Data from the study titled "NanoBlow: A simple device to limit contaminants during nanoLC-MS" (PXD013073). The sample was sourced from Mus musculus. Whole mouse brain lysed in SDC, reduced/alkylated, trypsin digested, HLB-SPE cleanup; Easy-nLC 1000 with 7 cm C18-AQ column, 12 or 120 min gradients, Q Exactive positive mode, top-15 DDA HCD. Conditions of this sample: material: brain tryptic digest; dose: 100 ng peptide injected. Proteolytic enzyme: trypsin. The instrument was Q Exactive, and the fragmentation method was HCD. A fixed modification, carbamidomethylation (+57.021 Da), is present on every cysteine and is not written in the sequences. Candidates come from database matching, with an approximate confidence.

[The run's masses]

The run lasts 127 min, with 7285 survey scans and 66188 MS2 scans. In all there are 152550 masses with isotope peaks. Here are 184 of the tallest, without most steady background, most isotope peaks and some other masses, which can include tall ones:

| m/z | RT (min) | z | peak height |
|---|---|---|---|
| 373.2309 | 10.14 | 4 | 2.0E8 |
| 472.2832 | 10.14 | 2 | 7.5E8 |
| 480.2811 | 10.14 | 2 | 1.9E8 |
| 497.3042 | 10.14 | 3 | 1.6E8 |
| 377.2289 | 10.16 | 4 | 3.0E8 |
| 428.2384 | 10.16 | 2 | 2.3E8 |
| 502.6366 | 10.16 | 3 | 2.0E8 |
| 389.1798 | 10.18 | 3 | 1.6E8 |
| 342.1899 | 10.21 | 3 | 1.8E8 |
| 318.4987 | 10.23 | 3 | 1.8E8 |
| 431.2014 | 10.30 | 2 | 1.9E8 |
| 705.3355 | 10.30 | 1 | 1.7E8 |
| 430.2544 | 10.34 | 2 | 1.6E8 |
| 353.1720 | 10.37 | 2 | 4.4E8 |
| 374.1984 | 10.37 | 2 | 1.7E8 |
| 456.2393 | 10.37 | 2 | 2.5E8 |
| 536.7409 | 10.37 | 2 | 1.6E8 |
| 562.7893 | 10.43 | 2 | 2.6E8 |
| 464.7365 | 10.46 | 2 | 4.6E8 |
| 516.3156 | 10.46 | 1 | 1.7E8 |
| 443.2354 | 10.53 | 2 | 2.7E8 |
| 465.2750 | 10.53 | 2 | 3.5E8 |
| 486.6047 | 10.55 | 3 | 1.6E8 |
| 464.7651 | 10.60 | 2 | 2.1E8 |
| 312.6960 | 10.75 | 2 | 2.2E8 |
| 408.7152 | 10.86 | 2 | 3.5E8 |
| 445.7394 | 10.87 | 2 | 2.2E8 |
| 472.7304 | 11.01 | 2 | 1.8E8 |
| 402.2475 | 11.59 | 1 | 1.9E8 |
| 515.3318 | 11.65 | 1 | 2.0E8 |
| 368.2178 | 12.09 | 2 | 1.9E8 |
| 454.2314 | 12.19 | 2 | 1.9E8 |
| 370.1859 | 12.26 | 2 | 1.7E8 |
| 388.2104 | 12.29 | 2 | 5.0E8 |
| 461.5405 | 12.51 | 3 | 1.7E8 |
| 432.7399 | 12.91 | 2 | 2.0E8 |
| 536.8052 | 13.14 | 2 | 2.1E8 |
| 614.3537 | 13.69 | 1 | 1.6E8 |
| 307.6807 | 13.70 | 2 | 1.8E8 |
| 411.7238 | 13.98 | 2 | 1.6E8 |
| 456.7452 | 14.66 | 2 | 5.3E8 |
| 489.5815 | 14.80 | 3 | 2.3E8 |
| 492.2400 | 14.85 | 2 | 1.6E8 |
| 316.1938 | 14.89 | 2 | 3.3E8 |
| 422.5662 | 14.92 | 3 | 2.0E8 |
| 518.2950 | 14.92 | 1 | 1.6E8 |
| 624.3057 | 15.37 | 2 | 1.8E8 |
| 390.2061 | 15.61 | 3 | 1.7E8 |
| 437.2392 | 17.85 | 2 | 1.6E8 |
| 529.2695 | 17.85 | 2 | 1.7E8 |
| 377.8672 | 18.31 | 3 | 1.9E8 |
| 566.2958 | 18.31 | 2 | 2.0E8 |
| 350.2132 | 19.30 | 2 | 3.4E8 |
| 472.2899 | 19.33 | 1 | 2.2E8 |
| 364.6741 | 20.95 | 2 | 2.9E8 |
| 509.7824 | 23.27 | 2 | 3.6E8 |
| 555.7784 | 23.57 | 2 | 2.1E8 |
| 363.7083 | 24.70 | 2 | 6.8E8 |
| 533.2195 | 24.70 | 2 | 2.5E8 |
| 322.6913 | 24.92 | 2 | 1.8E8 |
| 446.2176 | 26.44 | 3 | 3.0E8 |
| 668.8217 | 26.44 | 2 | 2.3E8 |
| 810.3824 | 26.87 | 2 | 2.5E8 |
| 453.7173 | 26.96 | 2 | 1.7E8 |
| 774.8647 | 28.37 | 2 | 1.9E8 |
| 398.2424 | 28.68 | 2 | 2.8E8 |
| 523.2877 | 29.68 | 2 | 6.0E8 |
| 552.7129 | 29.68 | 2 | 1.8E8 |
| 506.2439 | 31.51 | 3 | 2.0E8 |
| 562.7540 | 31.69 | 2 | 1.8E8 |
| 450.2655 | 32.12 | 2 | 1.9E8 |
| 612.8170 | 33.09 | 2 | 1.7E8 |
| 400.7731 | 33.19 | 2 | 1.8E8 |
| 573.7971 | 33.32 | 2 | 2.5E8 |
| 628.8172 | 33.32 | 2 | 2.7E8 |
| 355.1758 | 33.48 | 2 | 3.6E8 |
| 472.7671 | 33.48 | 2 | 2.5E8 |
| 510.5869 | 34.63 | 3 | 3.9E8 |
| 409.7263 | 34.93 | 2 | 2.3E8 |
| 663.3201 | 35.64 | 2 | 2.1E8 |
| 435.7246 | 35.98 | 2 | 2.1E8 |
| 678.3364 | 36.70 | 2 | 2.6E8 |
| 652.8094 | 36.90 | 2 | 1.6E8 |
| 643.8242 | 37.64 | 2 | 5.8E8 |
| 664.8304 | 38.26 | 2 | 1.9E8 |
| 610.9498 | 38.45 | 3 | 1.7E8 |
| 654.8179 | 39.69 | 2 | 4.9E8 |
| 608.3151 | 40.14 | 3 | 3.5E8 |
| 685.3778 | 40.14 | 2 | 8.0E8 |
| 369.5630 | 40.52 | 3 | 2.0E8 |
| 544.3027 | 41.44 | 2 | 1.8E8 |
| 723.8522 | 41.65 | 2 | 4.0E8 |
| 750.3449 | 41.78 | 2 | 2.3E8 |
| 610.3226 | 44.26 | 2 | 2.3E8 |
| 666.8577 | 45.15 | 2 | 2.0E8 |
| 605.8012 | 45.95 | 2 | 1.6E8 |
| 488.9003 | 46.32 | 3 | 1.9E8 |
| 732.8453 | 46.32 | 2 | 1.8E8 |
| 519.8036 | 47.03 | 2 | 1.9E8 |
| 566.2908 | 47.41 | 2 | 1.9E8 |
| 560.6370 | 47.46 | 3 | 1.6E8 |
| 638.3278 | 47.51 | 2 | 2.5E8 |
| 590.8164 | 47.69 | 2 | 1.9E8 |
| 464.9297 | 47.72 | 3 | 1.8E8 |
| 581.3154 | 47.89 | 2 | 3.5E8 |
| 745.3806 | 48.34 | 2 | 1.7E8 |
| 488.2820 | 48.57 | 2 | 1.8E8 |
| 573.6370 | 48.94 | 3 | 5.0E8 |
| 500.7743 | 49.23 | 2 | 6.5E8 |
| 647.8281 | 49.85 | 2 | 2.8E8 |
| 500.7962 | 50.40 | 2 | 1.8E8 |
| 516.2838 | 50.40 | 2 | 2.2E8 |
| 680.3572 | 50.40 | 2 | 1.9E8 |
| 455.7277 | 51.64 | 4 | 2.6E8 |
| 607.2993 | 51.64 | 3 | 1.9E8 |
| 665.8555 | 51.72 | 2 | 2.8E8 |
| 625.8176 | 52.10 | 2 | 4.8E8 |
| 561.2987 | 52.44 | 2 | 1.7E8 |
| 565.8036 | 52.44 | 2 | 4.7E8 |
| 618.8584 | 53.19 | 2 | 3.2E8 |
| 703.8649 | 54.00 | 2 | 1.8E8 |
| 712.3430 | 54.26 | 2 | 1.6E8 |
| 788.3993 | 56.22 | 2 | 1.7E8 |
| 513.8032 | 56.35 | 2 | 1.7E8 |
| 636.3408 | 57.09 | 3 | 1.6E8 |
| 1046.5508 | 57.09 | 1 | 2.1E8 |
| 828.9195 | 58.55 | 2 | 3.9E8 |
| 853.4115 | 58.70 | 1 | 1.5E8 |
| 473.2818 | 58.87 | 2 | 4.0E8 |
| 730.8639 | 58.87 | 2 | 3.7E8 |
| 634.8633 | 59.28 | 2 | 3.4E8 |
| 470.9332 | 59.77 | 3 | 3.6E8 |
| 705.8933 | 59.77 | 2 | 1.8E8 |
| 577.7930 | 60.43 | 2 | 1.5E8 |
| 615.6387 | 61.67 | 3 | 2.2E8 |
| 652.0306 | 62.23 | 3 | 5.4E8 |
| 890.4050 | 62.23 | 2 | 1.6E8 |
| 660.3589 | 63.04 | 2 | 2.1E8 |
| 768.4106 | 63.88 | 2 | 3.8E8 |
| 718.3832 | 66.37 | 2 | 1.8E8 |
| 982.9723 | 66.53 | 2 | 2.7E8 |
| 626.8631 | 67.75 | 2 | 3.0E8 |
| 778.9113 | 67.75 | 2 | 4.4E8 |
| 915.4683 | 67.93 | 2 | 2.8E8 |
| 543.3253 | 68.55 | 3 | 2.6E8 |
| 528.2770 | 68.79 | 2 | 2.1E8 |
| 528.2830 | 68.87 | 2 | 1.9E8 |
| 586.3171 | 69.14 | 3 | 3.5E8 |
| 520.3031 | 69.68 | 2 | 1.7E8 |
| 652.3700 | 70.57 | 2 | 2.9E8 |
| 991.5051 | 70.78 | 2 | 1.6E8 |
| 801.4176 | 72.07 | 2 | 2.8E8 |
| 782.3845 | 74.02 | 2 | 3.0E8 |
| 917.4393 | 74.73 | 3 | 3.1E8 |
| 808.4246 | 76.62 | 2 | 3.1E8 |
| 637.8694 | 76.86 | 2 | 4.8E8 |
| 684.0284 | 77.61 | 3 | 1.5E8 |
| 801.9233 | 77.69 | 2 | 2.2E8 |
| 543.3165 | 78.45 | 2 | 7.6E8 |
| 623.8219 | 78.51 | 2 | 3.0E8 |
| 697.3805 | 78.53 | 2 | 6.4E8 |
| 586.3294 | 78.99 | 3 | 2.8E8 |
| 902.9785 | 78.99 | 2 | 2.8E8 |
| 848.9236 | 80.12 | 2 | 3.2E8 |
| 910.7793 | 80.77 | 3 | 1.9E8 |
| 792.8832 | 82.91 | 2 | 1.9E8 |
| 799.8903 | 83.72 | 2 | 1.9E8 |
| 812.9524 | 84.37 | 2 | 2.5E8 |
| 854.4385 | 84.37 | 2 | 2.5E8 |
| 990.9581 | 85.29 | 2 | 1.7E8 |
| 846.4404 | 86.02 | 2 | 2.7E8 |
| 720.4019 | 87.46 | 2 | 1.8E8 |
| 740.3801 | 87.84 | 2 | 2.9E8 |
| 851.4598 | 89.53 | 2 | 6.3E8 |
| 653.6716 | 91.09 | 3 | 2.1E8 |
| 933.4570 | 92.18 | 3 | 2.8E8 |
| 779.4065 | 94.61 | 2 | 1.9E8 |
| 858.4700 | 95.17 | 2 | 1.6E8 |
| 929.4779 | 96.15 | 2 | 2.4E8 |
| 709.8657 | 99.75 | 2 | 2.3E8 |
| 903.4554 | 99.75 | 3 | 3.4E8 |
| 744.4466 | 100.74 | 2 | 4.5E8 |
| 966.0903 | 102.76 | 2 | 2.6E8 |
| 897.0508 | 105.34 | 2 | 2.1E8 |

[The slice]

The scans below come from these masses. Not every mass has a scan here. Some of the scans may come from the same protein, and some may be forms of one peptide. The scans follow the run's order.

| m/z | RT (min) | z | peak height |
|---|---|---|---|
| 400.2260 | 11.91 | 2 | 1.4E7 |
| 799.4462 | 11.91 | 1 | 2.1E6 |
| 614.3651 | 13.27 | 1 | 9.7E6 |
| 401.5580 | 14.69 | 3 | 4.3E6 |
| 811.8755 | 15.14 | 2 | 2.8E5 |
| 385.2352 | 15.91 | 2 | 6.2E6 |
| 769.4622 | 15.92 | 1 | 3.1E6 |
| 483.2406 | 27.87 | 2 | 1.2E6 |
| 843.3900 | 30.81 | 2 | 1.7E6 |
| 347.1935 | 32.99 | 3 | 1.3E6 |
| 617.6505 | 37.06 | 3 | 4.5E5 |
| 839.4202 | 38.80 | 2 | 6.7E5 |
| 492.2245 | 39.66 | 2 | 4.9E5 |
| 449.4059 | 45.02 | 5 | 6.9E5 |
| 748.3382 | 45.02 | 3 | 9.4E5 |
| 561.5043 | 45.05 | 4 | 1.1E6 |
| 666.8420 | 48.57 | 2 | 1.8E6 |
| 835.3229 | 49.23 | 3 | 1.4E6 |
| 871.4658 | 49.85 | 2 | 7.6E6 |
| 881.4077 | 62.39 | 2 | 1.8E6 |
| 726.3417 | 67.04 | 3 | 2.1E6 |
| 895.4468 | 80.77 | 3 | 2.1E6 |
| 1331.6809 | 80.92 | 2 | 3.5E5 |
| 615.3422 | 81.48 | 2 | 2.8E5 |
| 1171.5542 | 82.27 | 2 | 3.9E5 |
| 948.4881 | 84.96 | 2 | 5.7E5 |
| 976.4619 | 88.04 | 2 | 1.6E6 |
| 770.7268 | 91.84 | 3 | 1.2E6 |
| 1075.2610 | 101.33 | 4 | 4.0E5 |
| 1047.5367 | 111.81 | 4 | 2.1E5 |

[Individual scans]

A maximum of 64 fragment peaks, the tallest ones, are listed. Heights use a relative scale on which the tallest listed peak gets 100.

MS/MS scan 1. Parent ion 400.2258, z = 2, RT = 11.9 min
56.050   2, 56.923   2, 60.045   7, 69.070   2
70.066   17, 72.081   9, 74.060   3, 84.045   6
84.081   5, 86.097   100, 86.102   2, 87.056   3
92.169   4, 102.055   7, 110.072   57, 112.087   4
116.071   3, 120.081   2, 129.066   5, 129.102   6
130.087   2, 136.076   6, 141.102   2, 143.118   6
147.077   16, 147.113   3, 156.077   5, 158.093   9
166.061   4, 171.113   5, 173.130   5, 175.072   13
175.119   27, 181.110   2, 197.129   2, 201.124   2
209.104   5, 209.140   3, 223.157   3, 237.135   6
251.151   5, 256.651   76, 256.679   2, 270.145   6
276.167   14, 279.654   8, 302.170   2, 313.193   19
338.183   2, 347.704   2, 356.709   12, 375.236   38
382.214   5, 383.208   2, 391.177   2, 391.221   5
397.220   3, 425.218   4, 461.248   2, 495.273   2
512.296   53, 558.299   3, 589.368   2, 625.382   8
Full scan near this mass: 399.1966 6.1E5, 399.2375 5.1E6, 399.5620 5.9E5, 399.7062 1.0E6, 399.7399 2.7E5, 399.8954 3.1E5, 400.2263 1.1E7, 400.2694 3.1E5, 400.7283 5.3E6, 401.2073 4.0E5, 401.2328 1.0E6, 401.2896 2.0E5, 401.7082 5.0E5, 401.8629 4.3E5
Peptide matches:
#1 SSIHVTR (99%)
Source protein: Sideroflexin-3 (Sfxn3, Q91V61)
Assignments:
175.119 → y1
276.167 → y2
375.236 → y3
512.296 → y4
256.651 → y4++
625.382 → y5
313.193 → y5++
356.709 → y6++
175.072 → b2
425.218 → b4
158.093 → y1-NH3
495.273 → y4-NH3
347.704 → y6-H2O++
270.145 → b3-H2O
60.045 → a1
147.077 → a2
397.220 → a4
391.221 → precursor-H2O++
173.130 → int. SI-CO
201.124 → int. SI
209.140 → int. HV-CO
223.157 → int. IH-CO
237.135 → int. HV
251.151 → int. IH
338.183 → int. SIH
72.081 → imm. V
74.060 → imm. T
86.097 → imm. L/I
110.072 → imm. H
112.087 → imm. R-NH3

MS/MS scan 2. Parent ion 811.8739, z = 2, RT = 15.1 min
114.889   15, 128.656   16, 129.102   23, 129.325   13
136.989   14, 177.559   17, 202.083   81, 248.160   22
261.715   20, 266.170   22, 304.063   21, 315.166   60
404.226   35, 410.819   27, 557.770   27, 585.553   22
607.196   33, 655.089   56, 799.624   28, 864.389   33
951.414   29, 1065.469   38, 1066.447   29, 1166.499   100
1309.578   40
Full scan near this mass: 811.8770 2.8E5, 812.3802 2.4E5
Peptide matches:
#1 SNIAATNSGSNSN[+0.9840]GATR (85%)
#2 something else (15%)
Source protein: XK-related protein 4 (Xkr4, Q5GH67)
Assignments:
404.226 → y4
864.389 → y9
951.414 → y10
1065.469 → y11
1166.499 → y12
202.083 → b2
315.166 → b3

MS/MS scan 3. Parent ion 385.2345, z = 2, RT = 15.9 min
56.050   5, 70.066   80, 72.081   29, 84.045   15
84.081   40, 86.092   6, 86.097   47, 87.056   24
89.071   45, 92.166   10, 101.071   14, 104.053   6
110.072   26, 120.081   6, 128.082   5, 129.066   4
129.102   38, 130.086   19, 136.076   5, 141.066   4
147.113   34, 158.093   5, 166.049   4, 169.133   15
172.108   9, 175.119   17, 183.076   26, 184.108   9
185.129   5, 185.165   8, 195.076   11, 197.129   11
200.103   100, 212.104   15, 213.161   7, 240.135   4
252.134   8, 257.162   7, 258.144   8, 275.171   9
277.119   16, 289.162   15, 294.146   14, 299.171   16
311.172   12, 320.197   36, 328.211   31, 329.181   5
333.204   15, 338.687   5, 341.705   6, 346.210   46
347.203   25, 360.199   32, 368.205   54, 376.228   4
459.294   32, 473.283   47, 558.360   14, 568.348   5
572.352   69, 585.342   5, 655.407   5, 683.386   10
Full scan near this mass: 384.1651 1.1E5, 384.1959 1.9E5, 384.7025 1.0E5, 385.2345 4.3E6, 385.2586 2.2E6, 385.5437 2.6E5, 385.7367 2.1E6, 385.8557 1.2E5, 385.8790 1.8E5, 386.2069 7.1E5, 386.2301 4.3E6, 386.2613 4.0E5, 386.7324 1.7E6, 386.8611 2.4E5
Peptide matches:
#1 NPVIAQK (99%)
Source protein: Stress-induced-phosphoprotein 1 (Stip1, Q60864)
Assignments:
147.113 → y1
275.171 → y2
346.210 → y3
459.294 → y4
558.360 → y5
328.211 → y6++
212.104 → b2
311.172 → b3
129.102 → y1-H2O
130.086 → y1-NH3
257.162 → y2-H2O
258.144 → y2-NH3
329.181 → y3-NH3
195.076 → b2-NH3
294.146 → b3-NH3
87.056 → a1
184.108 → a2
376.228 → precursor-H2O++
70.066 → imm. P
72.081 → imm. V
84.045 → imm. Q-NH3
84.081 → imm. K-NH3
86.097 → imm. L/I
101.071 → imm. Q
Apparently also in the isolation window: AQVLAGGR [z=2] - y1 175.119, b2 200.103, y3 289.162, b3 299.171, y4 360.199, y5 473.283, y6 572.352

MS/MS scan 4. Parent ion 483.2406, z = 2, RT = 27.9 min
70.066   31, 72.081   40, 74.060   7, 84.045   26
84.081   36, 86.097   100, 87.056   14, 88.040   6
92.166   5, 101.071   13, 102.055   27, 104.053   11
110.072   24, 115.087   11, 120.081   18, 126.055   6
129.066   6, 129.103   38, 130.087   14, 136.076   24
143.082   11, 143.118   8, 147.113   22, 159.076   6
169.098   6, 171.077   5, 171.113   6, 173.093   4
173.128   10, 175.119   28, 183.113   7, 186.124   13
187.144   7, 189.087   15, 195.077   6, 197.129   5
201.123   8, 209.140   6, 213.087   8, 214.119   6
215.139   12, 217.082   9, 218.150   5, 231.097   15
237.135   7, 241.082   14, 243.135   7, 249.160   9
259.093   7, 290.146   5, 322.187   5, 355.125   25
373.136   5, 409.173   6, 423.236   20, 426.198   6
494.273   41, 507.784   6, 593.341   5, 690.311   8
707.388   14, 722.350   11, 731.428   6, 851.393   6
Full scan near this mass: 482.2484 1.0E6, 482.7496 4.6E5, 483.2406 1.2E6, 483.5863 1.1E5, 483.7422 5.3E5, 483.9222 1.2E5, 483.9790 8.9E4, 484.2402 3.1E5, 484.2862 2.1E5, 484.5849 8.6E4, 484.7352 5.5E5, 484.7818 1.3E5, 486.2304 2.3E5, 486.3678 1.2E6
Peptide matches:
#1 EENVATFR (99%)
Source protein: Neurexin-3 (Nrxn3, Q6P9K9)
Assignments:
175.119 → y1
322.187 → y2
423.236 → y3
494.273 → y4
593.341 → y5
707.388 → y6
259.093 → b2
373.136 → b3
241.082 → b2-H2O
355.125 → b3-H2O
102.055 → a1
231.097 → a2
72.081 → imm. V
74.060 → imm. T
84.045 → imm. E-H2O
87.056 → imm. N
120.081 → imm. F

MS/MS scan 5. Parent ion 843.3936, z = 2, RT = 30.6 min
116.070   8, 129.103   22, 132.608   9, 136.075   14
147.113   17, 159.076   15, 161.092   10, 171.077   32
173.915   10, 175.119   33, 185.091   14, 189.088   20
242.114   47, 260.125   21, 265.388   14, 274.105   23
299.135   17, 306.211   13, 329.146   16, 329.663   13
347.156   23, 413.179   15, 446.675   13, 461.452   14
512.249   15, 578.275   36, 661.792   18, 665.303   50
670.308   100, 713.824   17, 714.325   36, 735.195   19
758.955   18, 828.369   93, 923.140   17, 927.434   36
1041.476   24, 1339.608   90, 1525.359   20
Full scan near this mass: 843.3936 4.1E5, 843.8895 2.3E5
Peptide matches:
#1 STASPSNNVYSGGSMAR (99%)
Source protein: Serine/threonine-protein kinase MARK1 (Mark1, Q8VHJ5)
Assignments:
175.119 → y1
578.275 → y6
665.303 → y7
828.369 → y8
927.434 → y9
1041.476 → y10
1339.608 → y13
670.308 → y13++
713.824 → y14++
189.088 → b2
260.125 → b3
347.156 → b4
661.792 → y13-NH3++
171.077 → b2-H2O
242.114 → b3-H2O
329.146 → b4-H2O
161.092 → a2
159.076 → int. AS
185.091 → int. SP
299.135 → int. PSN
413.179 → int. PSNN
512.249 → int. PSNNV
136.075 → imm. Y

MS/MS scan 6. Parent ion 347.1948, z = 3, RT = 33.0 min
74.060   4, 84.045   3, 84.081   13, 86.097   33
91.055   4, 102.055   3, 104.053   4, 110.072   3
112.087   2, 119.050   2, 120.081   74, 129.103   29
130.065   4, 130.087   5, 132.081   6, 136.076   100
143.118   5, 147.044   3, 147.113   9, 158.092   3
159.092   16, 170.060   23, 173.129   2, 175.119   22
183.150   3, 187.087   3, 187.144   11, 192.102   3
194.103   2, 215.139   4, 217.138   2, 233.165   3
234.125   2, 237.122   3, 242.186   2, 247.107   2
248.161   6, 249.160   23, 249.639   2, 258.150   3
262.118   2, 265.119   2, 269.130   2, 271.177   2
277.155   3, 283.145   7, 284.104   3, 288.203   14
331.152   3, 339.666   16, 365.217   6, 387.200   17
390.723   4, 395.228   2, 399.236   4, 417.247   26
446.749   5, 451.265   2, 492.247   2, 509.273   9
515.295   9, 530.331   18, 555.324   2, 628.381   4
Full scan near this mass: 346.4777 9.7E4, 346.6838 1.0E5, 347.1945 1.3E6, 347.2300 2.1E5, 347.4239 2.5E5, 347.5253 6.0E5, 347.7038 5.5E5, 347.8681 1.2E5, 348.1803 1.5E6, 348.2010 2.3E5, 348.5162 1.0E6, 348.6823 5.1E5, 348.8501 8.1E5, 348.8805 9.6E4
Peptide matches:
#1 FYTLKPDR (99%)
Source protein: NmrA-like family domain-containing protein 1 (Nmral1, Q8K2T1)
Assignments:
175.119 → y1
387.200 → y3
194.103 → y3++
515.295 → y4
258.150 → y4++
628.381 → y5
365.217 → y6++
446.749 → y7++
158.092 → y1-NH3
249.639 → y4-NH3++
283.145 → a2
187.144 → int. TL-CO
215.139 → int. TL
237.122 → int. YT-CO
242.186 → int. LK
247.107 → int. YT-H2O
265.119 → int. YT
74.060 → imm. T
84.081 → imm. K-NH3
86.097 → imm. L/I
112.087 → imm. R-NH3
120.081 → imm. F
136.076 → imm. Y

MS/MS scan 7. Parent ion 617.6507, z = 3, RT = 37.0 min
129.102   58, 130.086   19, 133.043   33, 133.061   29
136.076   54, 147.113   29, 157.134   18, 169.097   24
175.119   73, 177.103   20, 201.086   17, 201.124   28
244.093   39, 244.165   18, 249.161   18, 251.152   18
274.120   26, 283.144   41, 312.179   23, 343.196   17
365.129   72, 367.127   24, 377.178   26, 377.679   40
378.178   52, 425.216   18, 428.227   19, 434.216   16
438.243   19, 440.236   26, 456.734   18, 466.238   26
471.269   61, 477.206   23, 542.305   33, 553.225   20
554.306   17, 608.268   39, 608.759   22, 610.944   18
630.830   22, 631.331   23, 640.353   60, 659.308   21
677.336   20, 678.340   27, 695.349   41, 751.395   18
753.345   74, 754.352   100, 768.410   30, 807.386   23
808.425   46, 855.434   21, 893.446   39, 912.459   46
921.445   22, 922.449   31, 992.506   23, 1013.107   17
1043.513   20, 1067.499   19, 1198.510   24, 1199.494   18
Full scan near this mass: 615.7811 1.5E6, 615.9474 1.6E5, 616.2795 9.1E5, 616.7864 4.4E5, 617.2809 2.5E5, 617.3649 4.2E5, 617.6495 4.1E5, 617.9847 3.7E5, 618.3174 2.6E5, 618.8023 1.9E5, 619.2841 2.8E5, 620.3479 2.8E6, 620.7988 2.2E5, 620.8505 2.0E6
Peptide matches:
#1 AGSHIQTLMGSQSLQHR (99%)
Source protein: Leucine-rich repeat-containing protein 7 (Lrrc7, Q80TE7)
Assignments:
175.119 → y1
312.179 → y2
440.236 → y3
640.353 → y5
768.410 → y6
855.434 → y7
428.227 → y7++
912.459 → y8
456.734 → y8++
1043.513 → y9
466.238 → b5
695.349 → b7
808.425 → b8
751.395 → y6-NH3
677.336 → b7-H2O
921.445 → b9-H2O
922.449 → b9-NH3
438.243 → a5
343.196 → int. IQT

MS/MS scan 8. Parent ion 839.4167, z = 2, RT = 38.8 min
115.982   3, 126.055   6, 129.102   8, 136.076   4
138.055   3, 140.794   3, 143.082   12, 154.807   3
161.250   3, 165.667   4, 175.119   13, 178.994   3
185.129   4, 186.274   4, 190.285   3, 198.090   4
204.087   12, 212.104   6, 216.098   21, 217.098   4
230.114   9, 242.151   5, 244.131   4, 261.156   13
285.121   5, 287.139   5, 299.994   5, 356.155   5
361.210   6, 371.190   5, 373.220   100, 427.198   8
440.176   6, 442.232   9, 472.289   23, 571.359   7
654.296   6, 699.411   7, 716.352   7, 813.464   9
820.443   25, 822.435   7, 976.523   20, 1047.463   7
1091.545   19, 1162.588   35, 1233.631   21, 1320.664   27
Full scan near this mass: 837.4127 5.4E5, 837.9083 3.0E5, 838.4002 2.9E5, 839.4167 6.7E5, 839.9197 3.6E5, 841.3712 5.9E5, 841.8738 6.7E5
Peptide matches:
#1 AASQSAADYNQVVPTR (99%)
Source protein: Rho GTPase-activating protein 21 (Arhgap21, Q6DFV3)
Assignments:
175.119 → y1
373.220 → y3
472.289 → y4
571.359 → y5
699.411 → y6
813.464 → y7
976.523 → y8
1091.545 → y9
1162.588 → y10
1233.631 → y11
1320.664 → y12
143.082 → b2
230.114 → b3
716.352 → y13-NH3++
212.104 → b3-H2O
427.198 → b5-H2O
198.090 → int. SQ-H2O
216.098 → int. SQ
136.076 → imm. Y

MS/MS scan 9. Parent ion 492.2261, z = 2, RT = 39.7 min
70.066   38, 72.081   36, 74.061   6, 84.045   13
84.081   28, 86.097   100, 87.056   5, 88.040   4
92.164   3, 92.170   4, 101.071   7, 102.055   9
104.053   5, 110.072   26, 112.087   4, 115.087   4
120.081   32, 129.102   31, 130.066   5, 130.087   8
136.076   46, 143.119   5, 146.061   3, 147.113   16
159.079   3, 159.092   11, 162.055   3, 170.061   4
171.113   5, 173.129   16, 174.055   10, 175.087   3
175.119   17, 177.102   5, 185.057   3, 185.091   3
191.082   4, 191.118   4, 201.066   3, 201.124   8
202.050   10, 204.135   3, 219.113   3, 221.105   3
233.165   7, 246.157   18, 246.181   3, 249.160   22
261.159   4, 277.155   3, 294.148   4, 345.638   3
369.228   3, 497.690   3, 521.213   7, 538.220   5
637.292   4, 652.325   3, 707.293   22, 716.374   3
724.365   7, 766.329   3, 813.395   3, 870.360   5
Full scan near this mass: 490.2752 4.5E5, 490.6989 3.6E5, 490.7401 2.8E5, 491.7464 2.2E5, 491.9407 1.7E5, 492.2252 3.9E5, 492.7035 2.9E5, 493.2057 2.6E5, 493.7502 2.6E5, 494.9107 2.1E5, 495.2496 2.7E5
Peptide matches:
#1 LYWCDAR (95%)
Source protein: Prolow-density lipoprotein receptor-related protein 1 (Lrp1, Q91ZX7) (or a close relative)
Assignments:
175.119 → y1
246.157 → y2
521.213 → y4
707.293 → y5
870.360 → y6
277.155 → b2
345.638 → y5-NH3++
249.160 → a2
86.097 → imm. L/I
88.040 → imm. D
112.087 → imm. R-NH3
136.076 → imm. Y
159.092 → imm. W

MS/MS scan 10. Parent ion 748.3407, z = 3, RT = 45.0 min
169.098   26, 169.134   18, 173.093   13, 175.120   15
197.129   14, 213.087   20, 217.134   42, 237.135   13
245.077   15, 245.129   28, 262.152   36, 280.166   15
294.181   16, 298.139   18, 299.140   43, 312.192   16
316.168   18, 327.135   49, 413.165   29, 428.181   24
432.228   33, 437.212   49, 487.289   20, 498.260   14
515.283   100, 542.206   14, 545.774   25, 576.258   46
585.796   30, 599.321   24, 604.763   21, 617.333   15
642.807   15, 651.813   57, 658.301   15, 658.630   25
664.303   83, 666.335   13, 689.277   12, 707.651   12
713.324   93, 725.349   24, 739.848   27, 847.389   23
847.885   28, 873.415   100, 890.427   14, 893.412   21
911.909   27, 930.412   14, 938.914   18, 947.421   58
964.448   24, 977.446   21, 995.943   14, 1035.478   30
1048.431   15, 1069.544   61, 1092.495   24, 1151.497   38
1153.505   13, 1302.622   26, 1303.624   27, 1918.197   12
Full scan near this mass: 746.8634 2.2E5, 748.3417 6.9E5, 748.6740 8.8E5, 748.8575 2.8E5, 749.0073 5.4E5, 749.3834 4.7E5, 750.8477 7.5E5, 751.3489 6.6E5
Peptide matches:
#1 SAHGPLGDSAAAGPGGDTEYPMGK (90%)
Source protein: Serine/threonine-protein kinase BRSK2 (Brsk2, Q69Z98)
Assignments:
432.228 → y4
1151.497 → y11
576.258 → y11++
604.763 → y12++
893.412 → b10
964.448 → b11
1035.478 → b12
1092.495 → b13
1303.624 → b16

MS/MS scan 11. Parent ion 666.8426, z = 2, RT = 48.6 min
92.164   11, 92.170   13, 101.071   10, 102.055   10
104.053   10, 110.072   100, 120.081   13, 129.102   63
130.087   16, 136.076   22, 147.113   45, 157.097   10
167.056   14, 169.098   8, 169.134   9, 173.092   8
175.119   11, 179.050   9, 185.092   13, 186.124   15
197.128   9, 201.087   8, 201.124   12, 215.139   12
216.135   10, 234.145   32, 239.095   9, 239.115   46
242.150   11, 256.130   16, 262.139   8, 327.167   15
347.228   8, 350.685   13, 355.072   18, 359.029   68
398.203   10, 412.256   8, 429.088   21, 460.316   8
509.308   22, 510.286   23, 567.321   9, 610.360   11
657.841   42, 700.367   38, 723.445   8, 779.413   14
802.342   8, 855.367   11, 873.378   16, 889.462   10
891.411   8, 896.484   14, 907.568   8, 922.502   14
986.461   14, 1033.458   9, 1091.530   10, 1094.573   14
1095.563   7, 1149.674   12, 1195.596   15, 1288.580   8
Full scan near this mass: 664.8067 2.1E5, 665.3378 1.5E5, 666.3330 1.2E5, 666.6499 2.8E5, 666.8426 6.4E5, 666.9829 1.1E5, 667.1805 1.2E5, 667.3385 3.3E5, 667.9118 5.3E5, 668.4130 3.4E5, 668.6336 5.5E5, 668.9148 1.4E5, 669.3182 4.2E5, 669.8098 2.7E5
Peptide matches:
#1 HTAEEYAALLSK (99%)
Source protein: NmrA-like family domain-containing protein 1 (Nmral1, Q8K2T1)
Assignments:
147.113 → y1
234.145 → y2
347.228 → y3
460.316 → y4
1094.573 → y10
239.115 → b2
802.342 → b7
873.378 → b8
986.461 → b9
129.102 → y1-H2O
130.087 → y1-NH3
216.135 → y2-H2O
855.367 → b8-H2O
657.841 → precursor-H2O++
102.055 → imm. E
110.072 → imm. H
136.076 → imm. Y

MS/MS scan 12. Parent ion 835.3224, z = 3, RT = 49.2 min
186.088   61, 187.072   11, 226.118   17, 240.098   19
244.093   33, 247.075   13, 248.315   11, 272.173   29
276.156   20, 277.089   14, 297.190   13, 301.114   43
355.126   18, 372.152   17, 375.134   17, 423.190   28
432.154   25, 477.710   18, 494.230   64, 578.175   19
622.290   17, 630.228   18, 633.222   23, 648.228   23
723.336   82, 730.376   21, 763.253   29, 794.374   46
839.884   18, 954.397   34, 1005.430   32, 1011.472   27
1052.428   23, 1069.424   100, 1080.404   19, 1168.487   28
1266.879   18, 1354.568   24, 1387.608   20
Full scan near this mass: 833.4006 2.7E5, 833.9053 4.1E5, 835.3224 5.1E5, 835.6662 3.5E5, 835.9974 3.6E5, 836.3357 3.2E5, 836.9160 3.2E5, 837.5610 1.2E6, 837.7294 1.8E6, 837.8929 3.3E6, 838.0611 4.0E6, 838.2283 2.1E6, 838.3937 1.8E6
Peptide matches:
#1 NADMSEDMQQDAVDCATQAM[+15.9949]EK (90%)
Source protein: Dynein light chain 2, cytoplasmic (Dynll2, Q9D0M5)
Assignments:
276.156 → y2
423.190 → y3
494.230 → y4
622.290 → y5
723.336 → y6
794.374 → y7
954.397 → y8
477.710 → y8++
1069.424 → y9
1168.487 → y10
1354.568 → y12
186.088 → b2
301.114 → b3
432.154 → b4
648.228 → b6
763.253 → b7
730.376 → y7-CH4SO
1005.430 → y9-CH4SO
630.228 → b6-H2O
187.072 → int. AD
244.093 → int. QD
247.075 → int. DM
372.152 → int. QQD
375.134 → int. DMQ

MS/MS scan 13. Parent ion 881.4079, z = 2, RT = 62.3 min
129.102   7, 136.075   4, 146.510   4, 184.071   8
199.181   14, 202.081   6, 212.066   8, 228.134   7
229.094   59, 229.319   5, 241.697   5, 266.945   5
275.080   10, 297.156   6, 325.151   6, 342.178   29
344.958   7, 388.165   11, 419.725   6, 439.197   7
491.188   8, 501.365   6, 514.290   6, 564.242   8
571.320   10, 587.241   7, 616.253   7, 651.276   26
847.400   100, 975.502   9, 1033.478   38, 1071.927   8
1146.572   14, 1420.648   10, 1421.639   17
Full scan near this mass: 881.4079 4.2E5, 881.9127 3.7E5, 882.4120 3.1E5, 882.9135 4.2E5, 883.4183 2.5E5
Peptide matches:
#1 NNINCLWPVSCQEK (99%)
Source protein: Lymphocyte antigen 6E (Ly6e, Q64253)
Assignments:
564.242 → y4
651.276 → y5
847.400 → y7
1033.478 → y8
1146.572 → y9
1420.648 → y11
229.094 → b2
342.178 → b3
616.253 → b5
129.102 → y1-H2O
212.066 → b2-NH3
325.151 → b3-NH3
439.197 → b4-NH3
228.134 → int. NI
275.080 → int. NC
388.165 → int. INC

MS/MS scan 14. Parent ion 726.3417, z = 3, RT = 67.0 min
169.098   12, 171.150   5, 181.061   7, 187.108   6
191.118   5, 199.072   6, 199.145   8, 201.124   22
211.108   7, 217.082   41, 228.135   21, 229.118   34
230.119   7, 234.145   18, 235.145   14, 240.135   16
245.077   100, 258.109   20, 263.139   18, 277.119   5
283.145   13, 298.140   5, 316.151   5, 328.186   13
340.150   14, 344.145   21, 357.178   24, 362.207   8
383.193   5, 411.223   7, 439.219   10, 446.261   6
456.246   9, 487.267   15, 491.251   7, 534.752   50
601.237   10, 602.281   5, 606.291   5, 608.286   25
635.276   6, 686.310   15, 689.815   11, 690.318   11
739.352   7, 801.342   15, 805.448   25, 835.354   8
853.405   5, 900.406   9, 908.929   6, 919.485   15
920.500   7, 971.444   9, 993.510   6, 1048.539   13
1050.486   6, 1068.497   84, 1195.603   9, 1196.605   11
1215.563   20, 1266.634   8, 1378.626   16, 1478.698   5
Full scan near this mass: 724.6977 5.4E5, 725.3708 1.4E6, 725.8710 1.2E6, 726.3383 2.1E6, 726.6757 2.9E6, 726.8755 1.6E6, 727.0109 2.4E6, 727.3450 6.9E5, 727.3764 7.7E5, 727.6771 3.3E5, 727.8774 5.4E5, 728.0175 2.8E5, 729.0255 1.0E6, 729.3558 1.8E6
Peptide matches:
#1 DEVQEVVYFPAVDHDAESK (99%)
Source protein: Secernin-1 (Scrn1, Q9CZC8)
Assignments:
234.145 → y2
686.310 → y6
801.342 → y7
900.406 → y8
971.444 → y9
1068.497 → y10
534.752 → y10++
1215.563 → y11
608.286 → y11++
1378.626 → y12
689.815 → y12++
739.352 → y13++
853.405 → y15++
245.077 → b2
344.145 → b3
1050.486 → y10-H2O
908.929 → y16-NH3++
217.082 → a2
316.151 → a3
169.098 → int. PA
171.150 → int. VV-CO
199.145 → int. VV
201.124 → int. EV-CO
211.108 → int. EV-H2O
228.135 → int. VQ
229.118 → int. EV
235.145 → int. VY-CO
258.109 → int. QE
263.139 → int. VY
328.186 → int. EVV
357.178 → int. EVQ
362.207 → int. VVY
383.193 → int. PAVD
456.246 → int. VQEV
491.251 → int. EVVY
635.276 → int. PAVDHD
690.318 → y12++ M+1

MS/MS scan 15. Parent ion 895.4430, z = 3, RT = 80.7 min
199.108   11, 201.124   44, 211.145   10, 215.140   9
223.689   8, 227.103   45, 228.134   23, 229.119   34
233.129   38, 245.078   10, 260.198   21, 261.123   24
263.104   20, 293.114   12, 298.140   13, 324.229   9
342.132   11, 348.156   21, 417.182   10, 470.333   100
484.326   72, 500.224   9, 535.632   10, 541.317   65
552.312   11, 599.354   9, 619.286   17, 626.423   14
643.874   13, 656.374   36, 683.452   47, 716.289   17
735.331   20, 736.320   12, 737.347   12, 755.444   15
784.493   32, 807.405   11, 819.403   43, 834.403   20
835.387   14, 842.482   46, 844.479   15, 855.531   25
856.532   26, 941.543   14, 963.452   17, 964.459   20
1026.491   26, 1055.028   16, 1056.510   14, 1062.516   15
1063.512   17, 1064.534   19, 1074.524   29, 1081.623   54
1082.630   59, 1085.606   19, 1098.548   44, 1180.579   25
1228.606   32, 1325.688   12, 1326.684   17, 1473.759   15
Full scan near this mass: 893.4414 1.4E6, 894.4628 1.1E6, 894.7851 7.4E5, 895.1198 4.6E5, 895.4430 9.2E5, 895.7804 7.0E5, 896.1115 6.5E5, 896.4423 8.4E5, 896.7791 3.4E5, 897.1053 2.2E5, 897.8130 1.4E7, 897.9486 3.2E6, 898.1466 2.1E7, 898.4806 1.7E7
Peptide matches:
#1 VEPYSSTAQVQFDEPEATGGVPILK with a sodium ion in place of a proton (+21.982 Da); the site is not settled (90%)
Source protein: Neural cell adhesion molecule 1 (Ncam1, P13595)
Assignments:
260.198 → y2
470.333 → y4
626.423 → y6
683.452 → y7
784.493 → y8
855.531 → y9
1081.623 → y11
541.317 → y11++
1055.028 → y20++
1098.548 → y21++
1228.606 → y23++
819.403 → y23+++
229.119 → b2
835.387 → b8
963.452 → b9
1062.516 → b10
201.124 → a2
298.140 → int. PEA
324.229 → int. PIL
348.156 → int. PYS
856.532 → y9 M+1
964.459 → b9 M+1
1063.512 → b10 M+1
1082.630 → y11 M+1

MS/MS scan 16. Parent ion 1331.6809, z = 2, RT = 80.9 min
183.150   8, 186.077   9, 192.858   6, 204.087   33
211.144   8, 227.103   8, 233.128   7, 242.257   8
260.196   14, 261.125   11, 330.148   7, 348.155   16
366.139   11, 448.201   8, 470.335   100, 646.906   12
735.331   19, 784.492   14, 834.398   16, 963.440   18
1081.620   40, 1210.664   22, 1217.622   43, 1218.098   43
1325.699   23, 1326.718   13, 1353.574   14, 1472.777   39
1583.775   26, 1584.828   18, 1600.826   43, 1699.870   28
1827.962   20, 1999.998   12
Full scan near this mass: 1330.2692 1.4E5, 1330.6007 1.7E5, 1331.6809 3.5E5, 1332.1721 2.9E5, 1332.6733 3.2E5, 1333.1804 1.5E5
Relative to scan 15, this peptide measures about 21.96 Da lighter. Recurring here: scan 15's b9, y2, y4, y8 and y11. Moved by the same mass, divided by the ion's charge: scan 15's y23++ to 1217.622.
Peptide matches:
#1 VEPYSSTAQVQFDEPEATGGVPILK (99%)
Source protein: Neural cell adhesion molecule 1 (Ncam1, P13595)
Assignments:
260.196 → y2
470.335 → y4
784.492 → y8
1081.620 → y11
1210.664 → y12
1325.699 → y13
1472.777 → y14
1600.826 → y15
1699.870 → y16
1827.962 → y17
1999.998 → y19
1217.622 → y23++
963.440 → b9
1583.775 → y15-NH3
183.150 → int. PI-CO
211.144 → int. PI
227.103 → int. EP
233.128 → int. PY-CO
261.125 → int. PY
348.155 → int. PYS

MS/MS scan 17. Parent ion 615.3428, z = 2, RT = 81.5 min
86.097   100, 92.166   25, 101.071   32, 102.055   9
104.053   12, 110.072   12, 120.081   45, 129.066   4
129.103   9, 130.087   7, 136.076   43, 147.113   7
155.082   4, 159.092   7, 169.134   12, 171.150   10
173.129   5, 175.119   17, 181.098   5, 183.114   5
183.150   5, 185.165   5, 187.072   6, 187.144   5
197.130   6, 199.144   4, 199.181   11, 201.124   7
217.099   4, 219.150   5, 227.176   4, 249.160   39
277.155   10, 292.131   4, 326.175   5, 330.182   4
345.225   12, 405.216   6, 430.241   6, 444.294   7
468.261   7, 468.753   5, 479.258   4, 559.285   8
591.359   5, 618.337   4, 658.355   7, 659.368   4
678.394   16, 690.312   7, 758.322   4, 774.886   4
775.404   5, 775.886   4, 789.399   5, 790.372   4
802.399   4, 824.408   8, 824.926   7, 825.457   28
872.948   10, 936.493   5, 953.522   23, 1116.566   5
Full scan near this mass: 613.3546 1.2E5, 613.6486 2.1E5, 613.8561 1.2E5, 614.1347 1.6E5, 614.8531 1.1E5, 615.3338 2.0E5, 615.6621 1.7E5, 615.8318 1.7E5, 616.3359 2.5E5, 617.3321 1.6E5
Peptide matches:
#1 LYQFSFVGLR (99%)
Source protein: Gamma-aminobutyric acid receptor subunit gamma-2 (Gabrg2, P22723)
Assignments:
175.119 → y1
345.225 → y3
444.294 → y4
591.359 → y5
678.394 → y6
825.457 → y7
953.522 → y8
277.155 → b2
405.216 → b3
936.493 → y8-NH3
468.261 → y8-H2O++
468.753 → y8-NH3++
249.160 → a2
292.131 → int. YQ
86.097 → imm. L/I
101.071 → imm. Q
120.081 → imm. F
136.076 → imm. Y
Apparently also in the isolation window: VPVFRPMDLMVEASPR [z=3] - b2 197.130, y4 430.241, y5 559.285, y6 658.355, y7 789.399

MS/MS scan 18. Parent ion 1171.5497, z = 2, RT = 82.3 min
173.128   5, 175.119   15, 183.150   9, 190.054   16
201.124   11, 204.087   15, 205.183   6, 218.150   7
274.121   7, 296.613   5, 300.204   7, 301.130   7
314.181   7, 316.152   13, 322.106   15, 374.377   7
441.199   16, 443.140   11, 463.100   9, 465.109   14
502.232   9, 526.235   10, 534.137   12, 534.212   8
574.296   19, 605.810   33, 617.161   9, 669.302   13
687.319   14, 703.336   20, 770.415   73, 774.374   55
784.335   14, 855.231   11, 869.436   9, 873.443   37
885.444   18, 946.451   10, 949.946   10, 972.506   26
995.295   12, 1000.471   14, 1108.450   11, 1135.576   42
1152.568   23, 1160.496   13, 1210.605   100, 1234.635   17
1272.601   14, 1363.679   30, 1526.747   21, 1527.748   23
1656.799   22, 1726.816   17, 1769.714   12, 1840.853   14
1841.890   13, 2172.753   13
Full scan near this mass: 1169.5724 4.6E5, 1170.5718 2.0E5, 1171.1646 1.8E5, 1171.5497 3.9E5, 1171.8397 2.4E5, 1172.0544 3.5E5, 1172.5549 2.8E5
Peptide matches:
#1 SLDWNAEYEVYVVAENQQGK (99%)
Source protein: Neural cell adhesion molecule 1 (Ncam1, P13595)
Assignments:
574.296 → y5
703.336 → y6
774.374 → y7
873.443 → y8
972.506 → y9
1135.576 → y10
1234.635 → y11
1363.679 → y12
1526.747 → y13
1726.816 → y15
1840.853 → y16
201.124 → b2
316.152 → b3
502.232 → b4
687.319 → b6
1108.450 → b9
314.181 → y3-H2O
669.302 → b6-H2O
173.128 → a2
1527.748 → y13 M+1

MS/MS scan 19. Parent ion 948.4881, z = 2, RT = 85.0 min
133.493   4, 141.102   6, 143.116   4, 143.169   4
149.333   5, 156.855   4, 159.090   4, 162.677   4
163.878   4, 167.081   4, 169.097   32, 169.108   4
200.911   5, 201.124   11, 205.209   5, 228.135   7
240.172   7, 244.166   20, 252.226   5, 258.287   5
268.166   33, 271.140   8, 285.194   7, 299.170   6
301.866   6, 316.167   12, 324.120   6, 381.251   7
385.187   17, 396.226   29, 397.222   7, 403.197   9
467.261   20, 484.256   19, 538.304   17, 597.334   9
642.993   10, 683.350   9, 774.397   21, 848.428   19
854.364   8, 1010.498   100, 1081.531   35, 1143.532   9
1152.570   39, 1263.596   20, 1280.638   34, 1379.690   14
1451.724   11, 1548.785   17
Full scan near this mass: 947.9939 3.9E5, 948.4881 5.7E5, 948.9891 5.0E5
Peptide matches:
#1 ISFPAVQAAPSFSNSFPK as its M+1 isotope (80%)
#2 something else (20%)
Source protein: Tryptophan--tRNA ligase, cytoplasmic (Wars1, P32921), if the peptide is right
Assignments:
244.166 → y2
1010.498 → y9
1081.531 → y10
1152.570 → y11
1280.638 → y12
1379.690 → y13
774.397 → y15++
201.124 → b2
1263.596 → y12-NH3
141.102 → int. PA-CO
169.097 → int. PA
228.135 → int. VQ
268.166 → int. PAV
271.140 → int. QAA
299.170 → int. AVQ
316.167 → int. FPA
396.226 → int. PAVQ
403.197 → int. SFPA
467.261 → int. PAVQA

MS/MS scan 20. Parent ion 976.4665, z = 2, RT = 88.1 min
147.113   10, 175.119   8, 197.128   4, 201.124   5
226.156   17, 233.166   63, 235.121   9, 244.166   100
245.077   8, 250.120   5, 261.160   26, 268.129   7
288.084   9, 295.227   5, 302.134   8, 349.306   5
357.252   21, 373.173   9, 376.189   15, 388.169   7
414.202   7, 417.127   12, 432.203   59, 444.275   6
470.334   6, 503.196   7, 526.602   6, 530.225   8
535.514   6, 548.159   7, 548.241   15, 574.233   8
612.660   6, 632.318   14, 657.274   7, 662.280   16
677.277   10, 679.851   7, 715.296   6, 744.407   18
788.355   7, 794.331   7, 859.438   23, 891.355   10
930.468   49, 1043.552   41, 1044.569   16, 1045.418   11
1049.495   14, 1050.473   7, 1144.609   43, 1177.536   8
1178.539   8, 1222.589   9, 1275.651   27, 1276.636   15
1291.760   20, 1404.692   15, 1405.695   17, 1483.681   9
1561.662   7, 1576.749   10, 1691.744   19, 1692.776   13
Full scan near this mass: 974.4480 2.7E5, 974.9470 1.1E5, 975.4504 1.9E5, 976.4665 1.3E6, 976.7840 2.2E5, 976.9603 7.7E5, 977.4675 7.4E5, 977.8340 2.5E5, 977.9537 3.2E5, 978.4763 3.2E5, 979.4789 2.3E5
Peptide matches:
#1 FLDGDEMTLADCNLLPK (99%)
Source protein: Chloride intracellular channel protein 4 (Clic4, Q9QYB1)
Assignments:
147.113 → y1
244.166 → y2
357.252 → y3
470.334 → y4
744.407 → y6
859.438 → y7
930.468 → y8
1043.552 → y9
1144.609 → y10
1275.651 → y11
1404.692 → y12
1576.749 → y14
1691.744 → y15
261.160 → b2
376.189 → b3
548.241 → b5
677.277 → b6
226.156 → y2-H2O
530.225 → b5-H2O
891.355 → b8-H2O
233.166 → a2
245.077 → int. DE
288.084 → int. DGD
388.169 → int. CNL
417.127 → int. DGDE
503.196 → int. DCNL
1405.695 → y12 M+1

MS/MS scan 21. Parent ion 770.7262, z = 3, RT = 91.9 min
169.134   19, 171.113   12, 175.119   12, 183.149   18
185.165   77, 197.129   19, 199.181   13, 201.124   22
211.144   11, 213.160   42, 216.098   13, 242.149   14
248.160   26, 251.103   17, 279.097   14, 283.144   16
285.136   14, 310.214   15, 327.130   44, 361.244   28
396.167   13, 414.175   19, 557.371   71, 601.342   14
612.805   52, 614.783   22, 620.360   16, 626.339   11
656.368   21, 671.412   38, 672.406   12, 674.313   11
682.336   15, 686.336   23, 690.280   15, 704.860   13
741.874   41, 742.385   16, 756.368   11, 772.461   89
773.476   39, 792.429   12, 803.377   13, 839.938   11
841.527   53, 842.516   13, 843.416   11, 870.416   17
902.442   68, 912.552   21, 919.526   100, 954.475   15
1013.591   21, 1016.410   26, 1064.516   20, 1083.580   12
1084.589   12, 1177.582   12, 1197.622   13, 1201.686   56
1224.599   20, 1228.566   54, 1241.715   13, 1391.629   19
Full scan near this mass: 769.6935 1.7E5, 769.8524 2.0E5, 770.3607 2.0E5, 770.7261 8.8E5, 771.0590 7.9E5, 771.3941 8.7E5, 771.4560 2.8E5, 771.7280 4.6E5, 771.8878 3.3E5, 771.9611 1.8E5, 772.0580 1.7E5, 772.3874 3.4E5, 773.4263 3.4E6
Peptide matches:
#1 VLEFHFEPNDYFTNPVLTK (99%)
Source protein: Nucleosome assembly protein 1-like 4 (Nap1l4, Q78ZA7)
Assignments:
248.160 → y2
361.244 → y3
557.371 → y5
671.412 → y6
772.461 → y7
919.526 → y8
1197.622 → y10
704.860 → y12++
213.160 → b2
626.339 → b5
902.442 → b7
1228.566 → b10
614.783 → b10++
1391.629 → b11
185.165 → a2
169.134 → int. PV-CO
197.129 → int. PV
216.098 → int. TN
251.103 → int. DY-CO
279.097 → int. DY
285.136 → int. FH
310.214 → int. PVL
327.130 → int. PND
396.167 → int. EFH-H2O
414.175 → int. EFH

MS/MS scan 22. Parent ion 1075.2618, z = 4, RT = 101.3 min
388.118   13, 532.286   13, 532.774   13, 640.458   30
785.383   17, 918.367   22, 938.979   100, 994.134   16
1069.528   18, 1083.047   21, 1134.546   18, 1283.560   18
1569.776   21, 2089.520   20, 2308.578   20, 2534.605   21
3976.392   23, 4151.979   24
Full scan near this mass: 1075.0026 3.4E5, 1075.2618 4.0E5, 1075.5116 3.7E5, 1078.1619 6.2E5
Peptide matches:
#1 EMDSCPVVGEFPSQNDINLSEAPPLPQPEVIHNMTEFK as its M+2 isotope (40%)
#2 EMDSCPVVGEFPSQN[+0.9840]DINLSEAPPLPQPEVIHNMTEFK as its M+1 isotope (10%)
#3 EMDSCPVVGEFPSQNDIN[+0.9840]LSEAPPLPQPEVIHNMTEFK as its M+1 isotope (5%)
#4 something else (45%)
Source protein: Insulin-degrading enzyme (Ide, Q9JHR7), if the peptide is right
Assignments for the first candidate:
1569.776 → y13
785.383 → y13++
938.979 → y16++
918.367 → b8

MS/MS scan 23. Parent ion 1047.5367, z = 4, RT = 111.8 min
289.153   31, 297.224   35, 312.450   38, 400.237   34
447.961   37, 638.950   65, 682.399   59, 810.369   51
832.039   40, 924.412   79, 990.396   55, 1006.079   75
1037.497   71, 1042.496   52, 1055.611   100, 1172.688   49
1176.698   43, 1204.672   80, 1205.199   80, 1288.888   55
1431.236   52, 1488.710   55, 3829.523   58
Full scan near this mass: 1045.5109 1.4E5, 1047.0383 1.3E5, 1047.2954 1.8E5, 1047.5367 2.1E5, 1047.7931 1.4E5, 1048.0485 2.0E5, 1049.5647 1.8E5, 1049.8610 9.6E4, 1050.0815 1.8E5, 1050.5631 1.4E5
Peptide matches:
#1 TPELGDDDFLGGAECSLGQIVSSQTLTLPLM[+15.9949]LKPGKPAGR as its M+2 isotope (45%)
#2 TPELGDDDFLGGAECSLGQ[+0.9840]IVSSQTLTLPLM[+15.9949]LKPGKPAGR as its M+1 isotope (10%)
#3 something else (45%)
Source protein: Copine-1 (Cpne1, Q8C166), if the peptide is right
Assignments for the first candidate:
400.237 → y4
682.399 → y7
1006.079 → y19++
1055.611 → y20++
1204.672 → y23++
990.396 → b9
1172.688 → y23-CH4SO++

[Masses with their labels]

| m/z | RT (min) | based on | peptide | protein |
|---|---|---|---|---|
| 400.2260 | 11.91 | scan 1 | SSIHVTR | Sfxn3 |
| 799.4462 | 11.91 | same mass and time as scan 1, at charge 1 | SSIHVTR | Sfxn3 |
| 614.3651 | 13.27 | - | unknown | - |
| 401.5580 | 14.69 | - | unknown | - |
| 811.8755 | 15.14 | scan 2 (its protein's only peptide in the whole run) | SNIAATNSGSNSN[+0.9840]GATR | Xkr4 (rests on one peptide) |
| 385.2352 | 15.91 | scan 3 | NPVIAQK | Stip1 |
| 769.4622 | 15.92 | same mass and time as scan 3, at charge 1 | NPVIAQK | Stip1 |
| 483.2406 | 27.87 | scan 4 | EENVATFR | Nrxn3 |
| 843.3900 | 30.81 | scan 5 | STASPSNNVYSGGSMAR | Mark1 |
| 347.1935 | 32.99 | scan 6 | FYTLKPDR | Nmral1 |
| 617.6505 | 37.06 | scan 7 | AGSHIQTLMGSQSLQHR | Lrrc7 |
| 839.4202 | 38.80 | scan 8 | AASQSAADYNQVVPTR | Arhgap21 |
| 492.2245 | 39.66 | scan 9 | LYWCDAR | Lrp1 (or a close relative) |
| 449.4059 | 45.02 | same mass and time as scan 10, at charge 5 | SAHGPLGDSAAAGPGGDTEYPMGK | Brsk2 |
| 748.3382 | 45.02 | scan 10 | SAHGPLGDSAAAGPGGDTEYPMGK | Brsk2 |
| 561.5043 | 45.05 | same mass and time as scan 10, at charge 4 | SAHGPLGDSAAAGPGGDTEYPMGK | Brsk2 |
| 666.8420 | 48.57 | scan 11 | HTAEEYAALLSK | Nmral1 |
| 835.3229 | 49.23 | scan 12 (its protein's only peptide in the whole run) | NADMSEDMQQDAVDCATQAM[+15.9949]EK | Dynll2 (rests on one peptide) |
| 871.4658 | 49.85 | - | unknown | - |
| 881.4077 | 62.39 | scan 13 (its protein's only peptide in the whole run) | NNINCLWPVSCQEK | Ly6e (rests on one peptide) |
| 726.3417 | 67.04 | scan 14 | DEVQEVVYFPAVDHDAESK | Scrn1 |
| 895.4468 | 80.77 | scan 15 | VEPYSSTAQVQFDEPEATGGVPILK, carrying a sodium ion in place of a proton (+21.982 Da) at an undetermined site | Ncam1 |
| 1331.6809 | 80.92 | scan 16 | VEPYSSTAQVQFDEPEATGGVPILK | Ncam1 |
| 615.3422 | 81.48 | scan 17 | LYQFSFVGLR | Gabrg2 |
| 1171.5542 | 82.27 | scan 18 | SLDWNAEYEVYVVAENQQGK | Ncam1 |
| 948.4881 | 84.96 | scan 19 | ISFPAVQAAPSFSNSFPK as its M+1 isotope (uncertain) | Wars1, if the peptide is right |
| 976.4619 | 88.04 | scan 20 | FLDGDEMTLADCNLLPK | Clic4 |
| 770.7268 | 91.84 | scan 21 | VLEFHFEPNDYFTNPVLTK | Nap1l4 |
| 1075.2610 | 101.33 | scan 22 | EMDSCPVVGEFPSQNDINLSEAPPLPQPEVIHNMTEFK as its M+2 isotope (only a guess) | Ide, if the peptide is right |
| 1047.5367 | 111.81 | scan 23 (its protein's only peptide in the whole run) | TPELGDDDFLGGAECSLGQIVSSQTLTLPLM[+15.9949]LKPGKPAGR as its M+2 isotope (only a guess) | Cpne1, if the peptide is right (rests on one peptide) |

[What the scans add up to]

- Scans 6 and 11: 2 peptides of NmrA-like family domain-containing protein 1 (Nmral1, Q8K2T1). These scans cover residues 229-240 and 273-280 of its 309 residues.
- Scans 15, 16 and 18: 2 peptides of Neural cell adhesion molecule 1 (Ncam1, P13595). These scans cover residues 509-533 and 663-682 of its 1115 residues.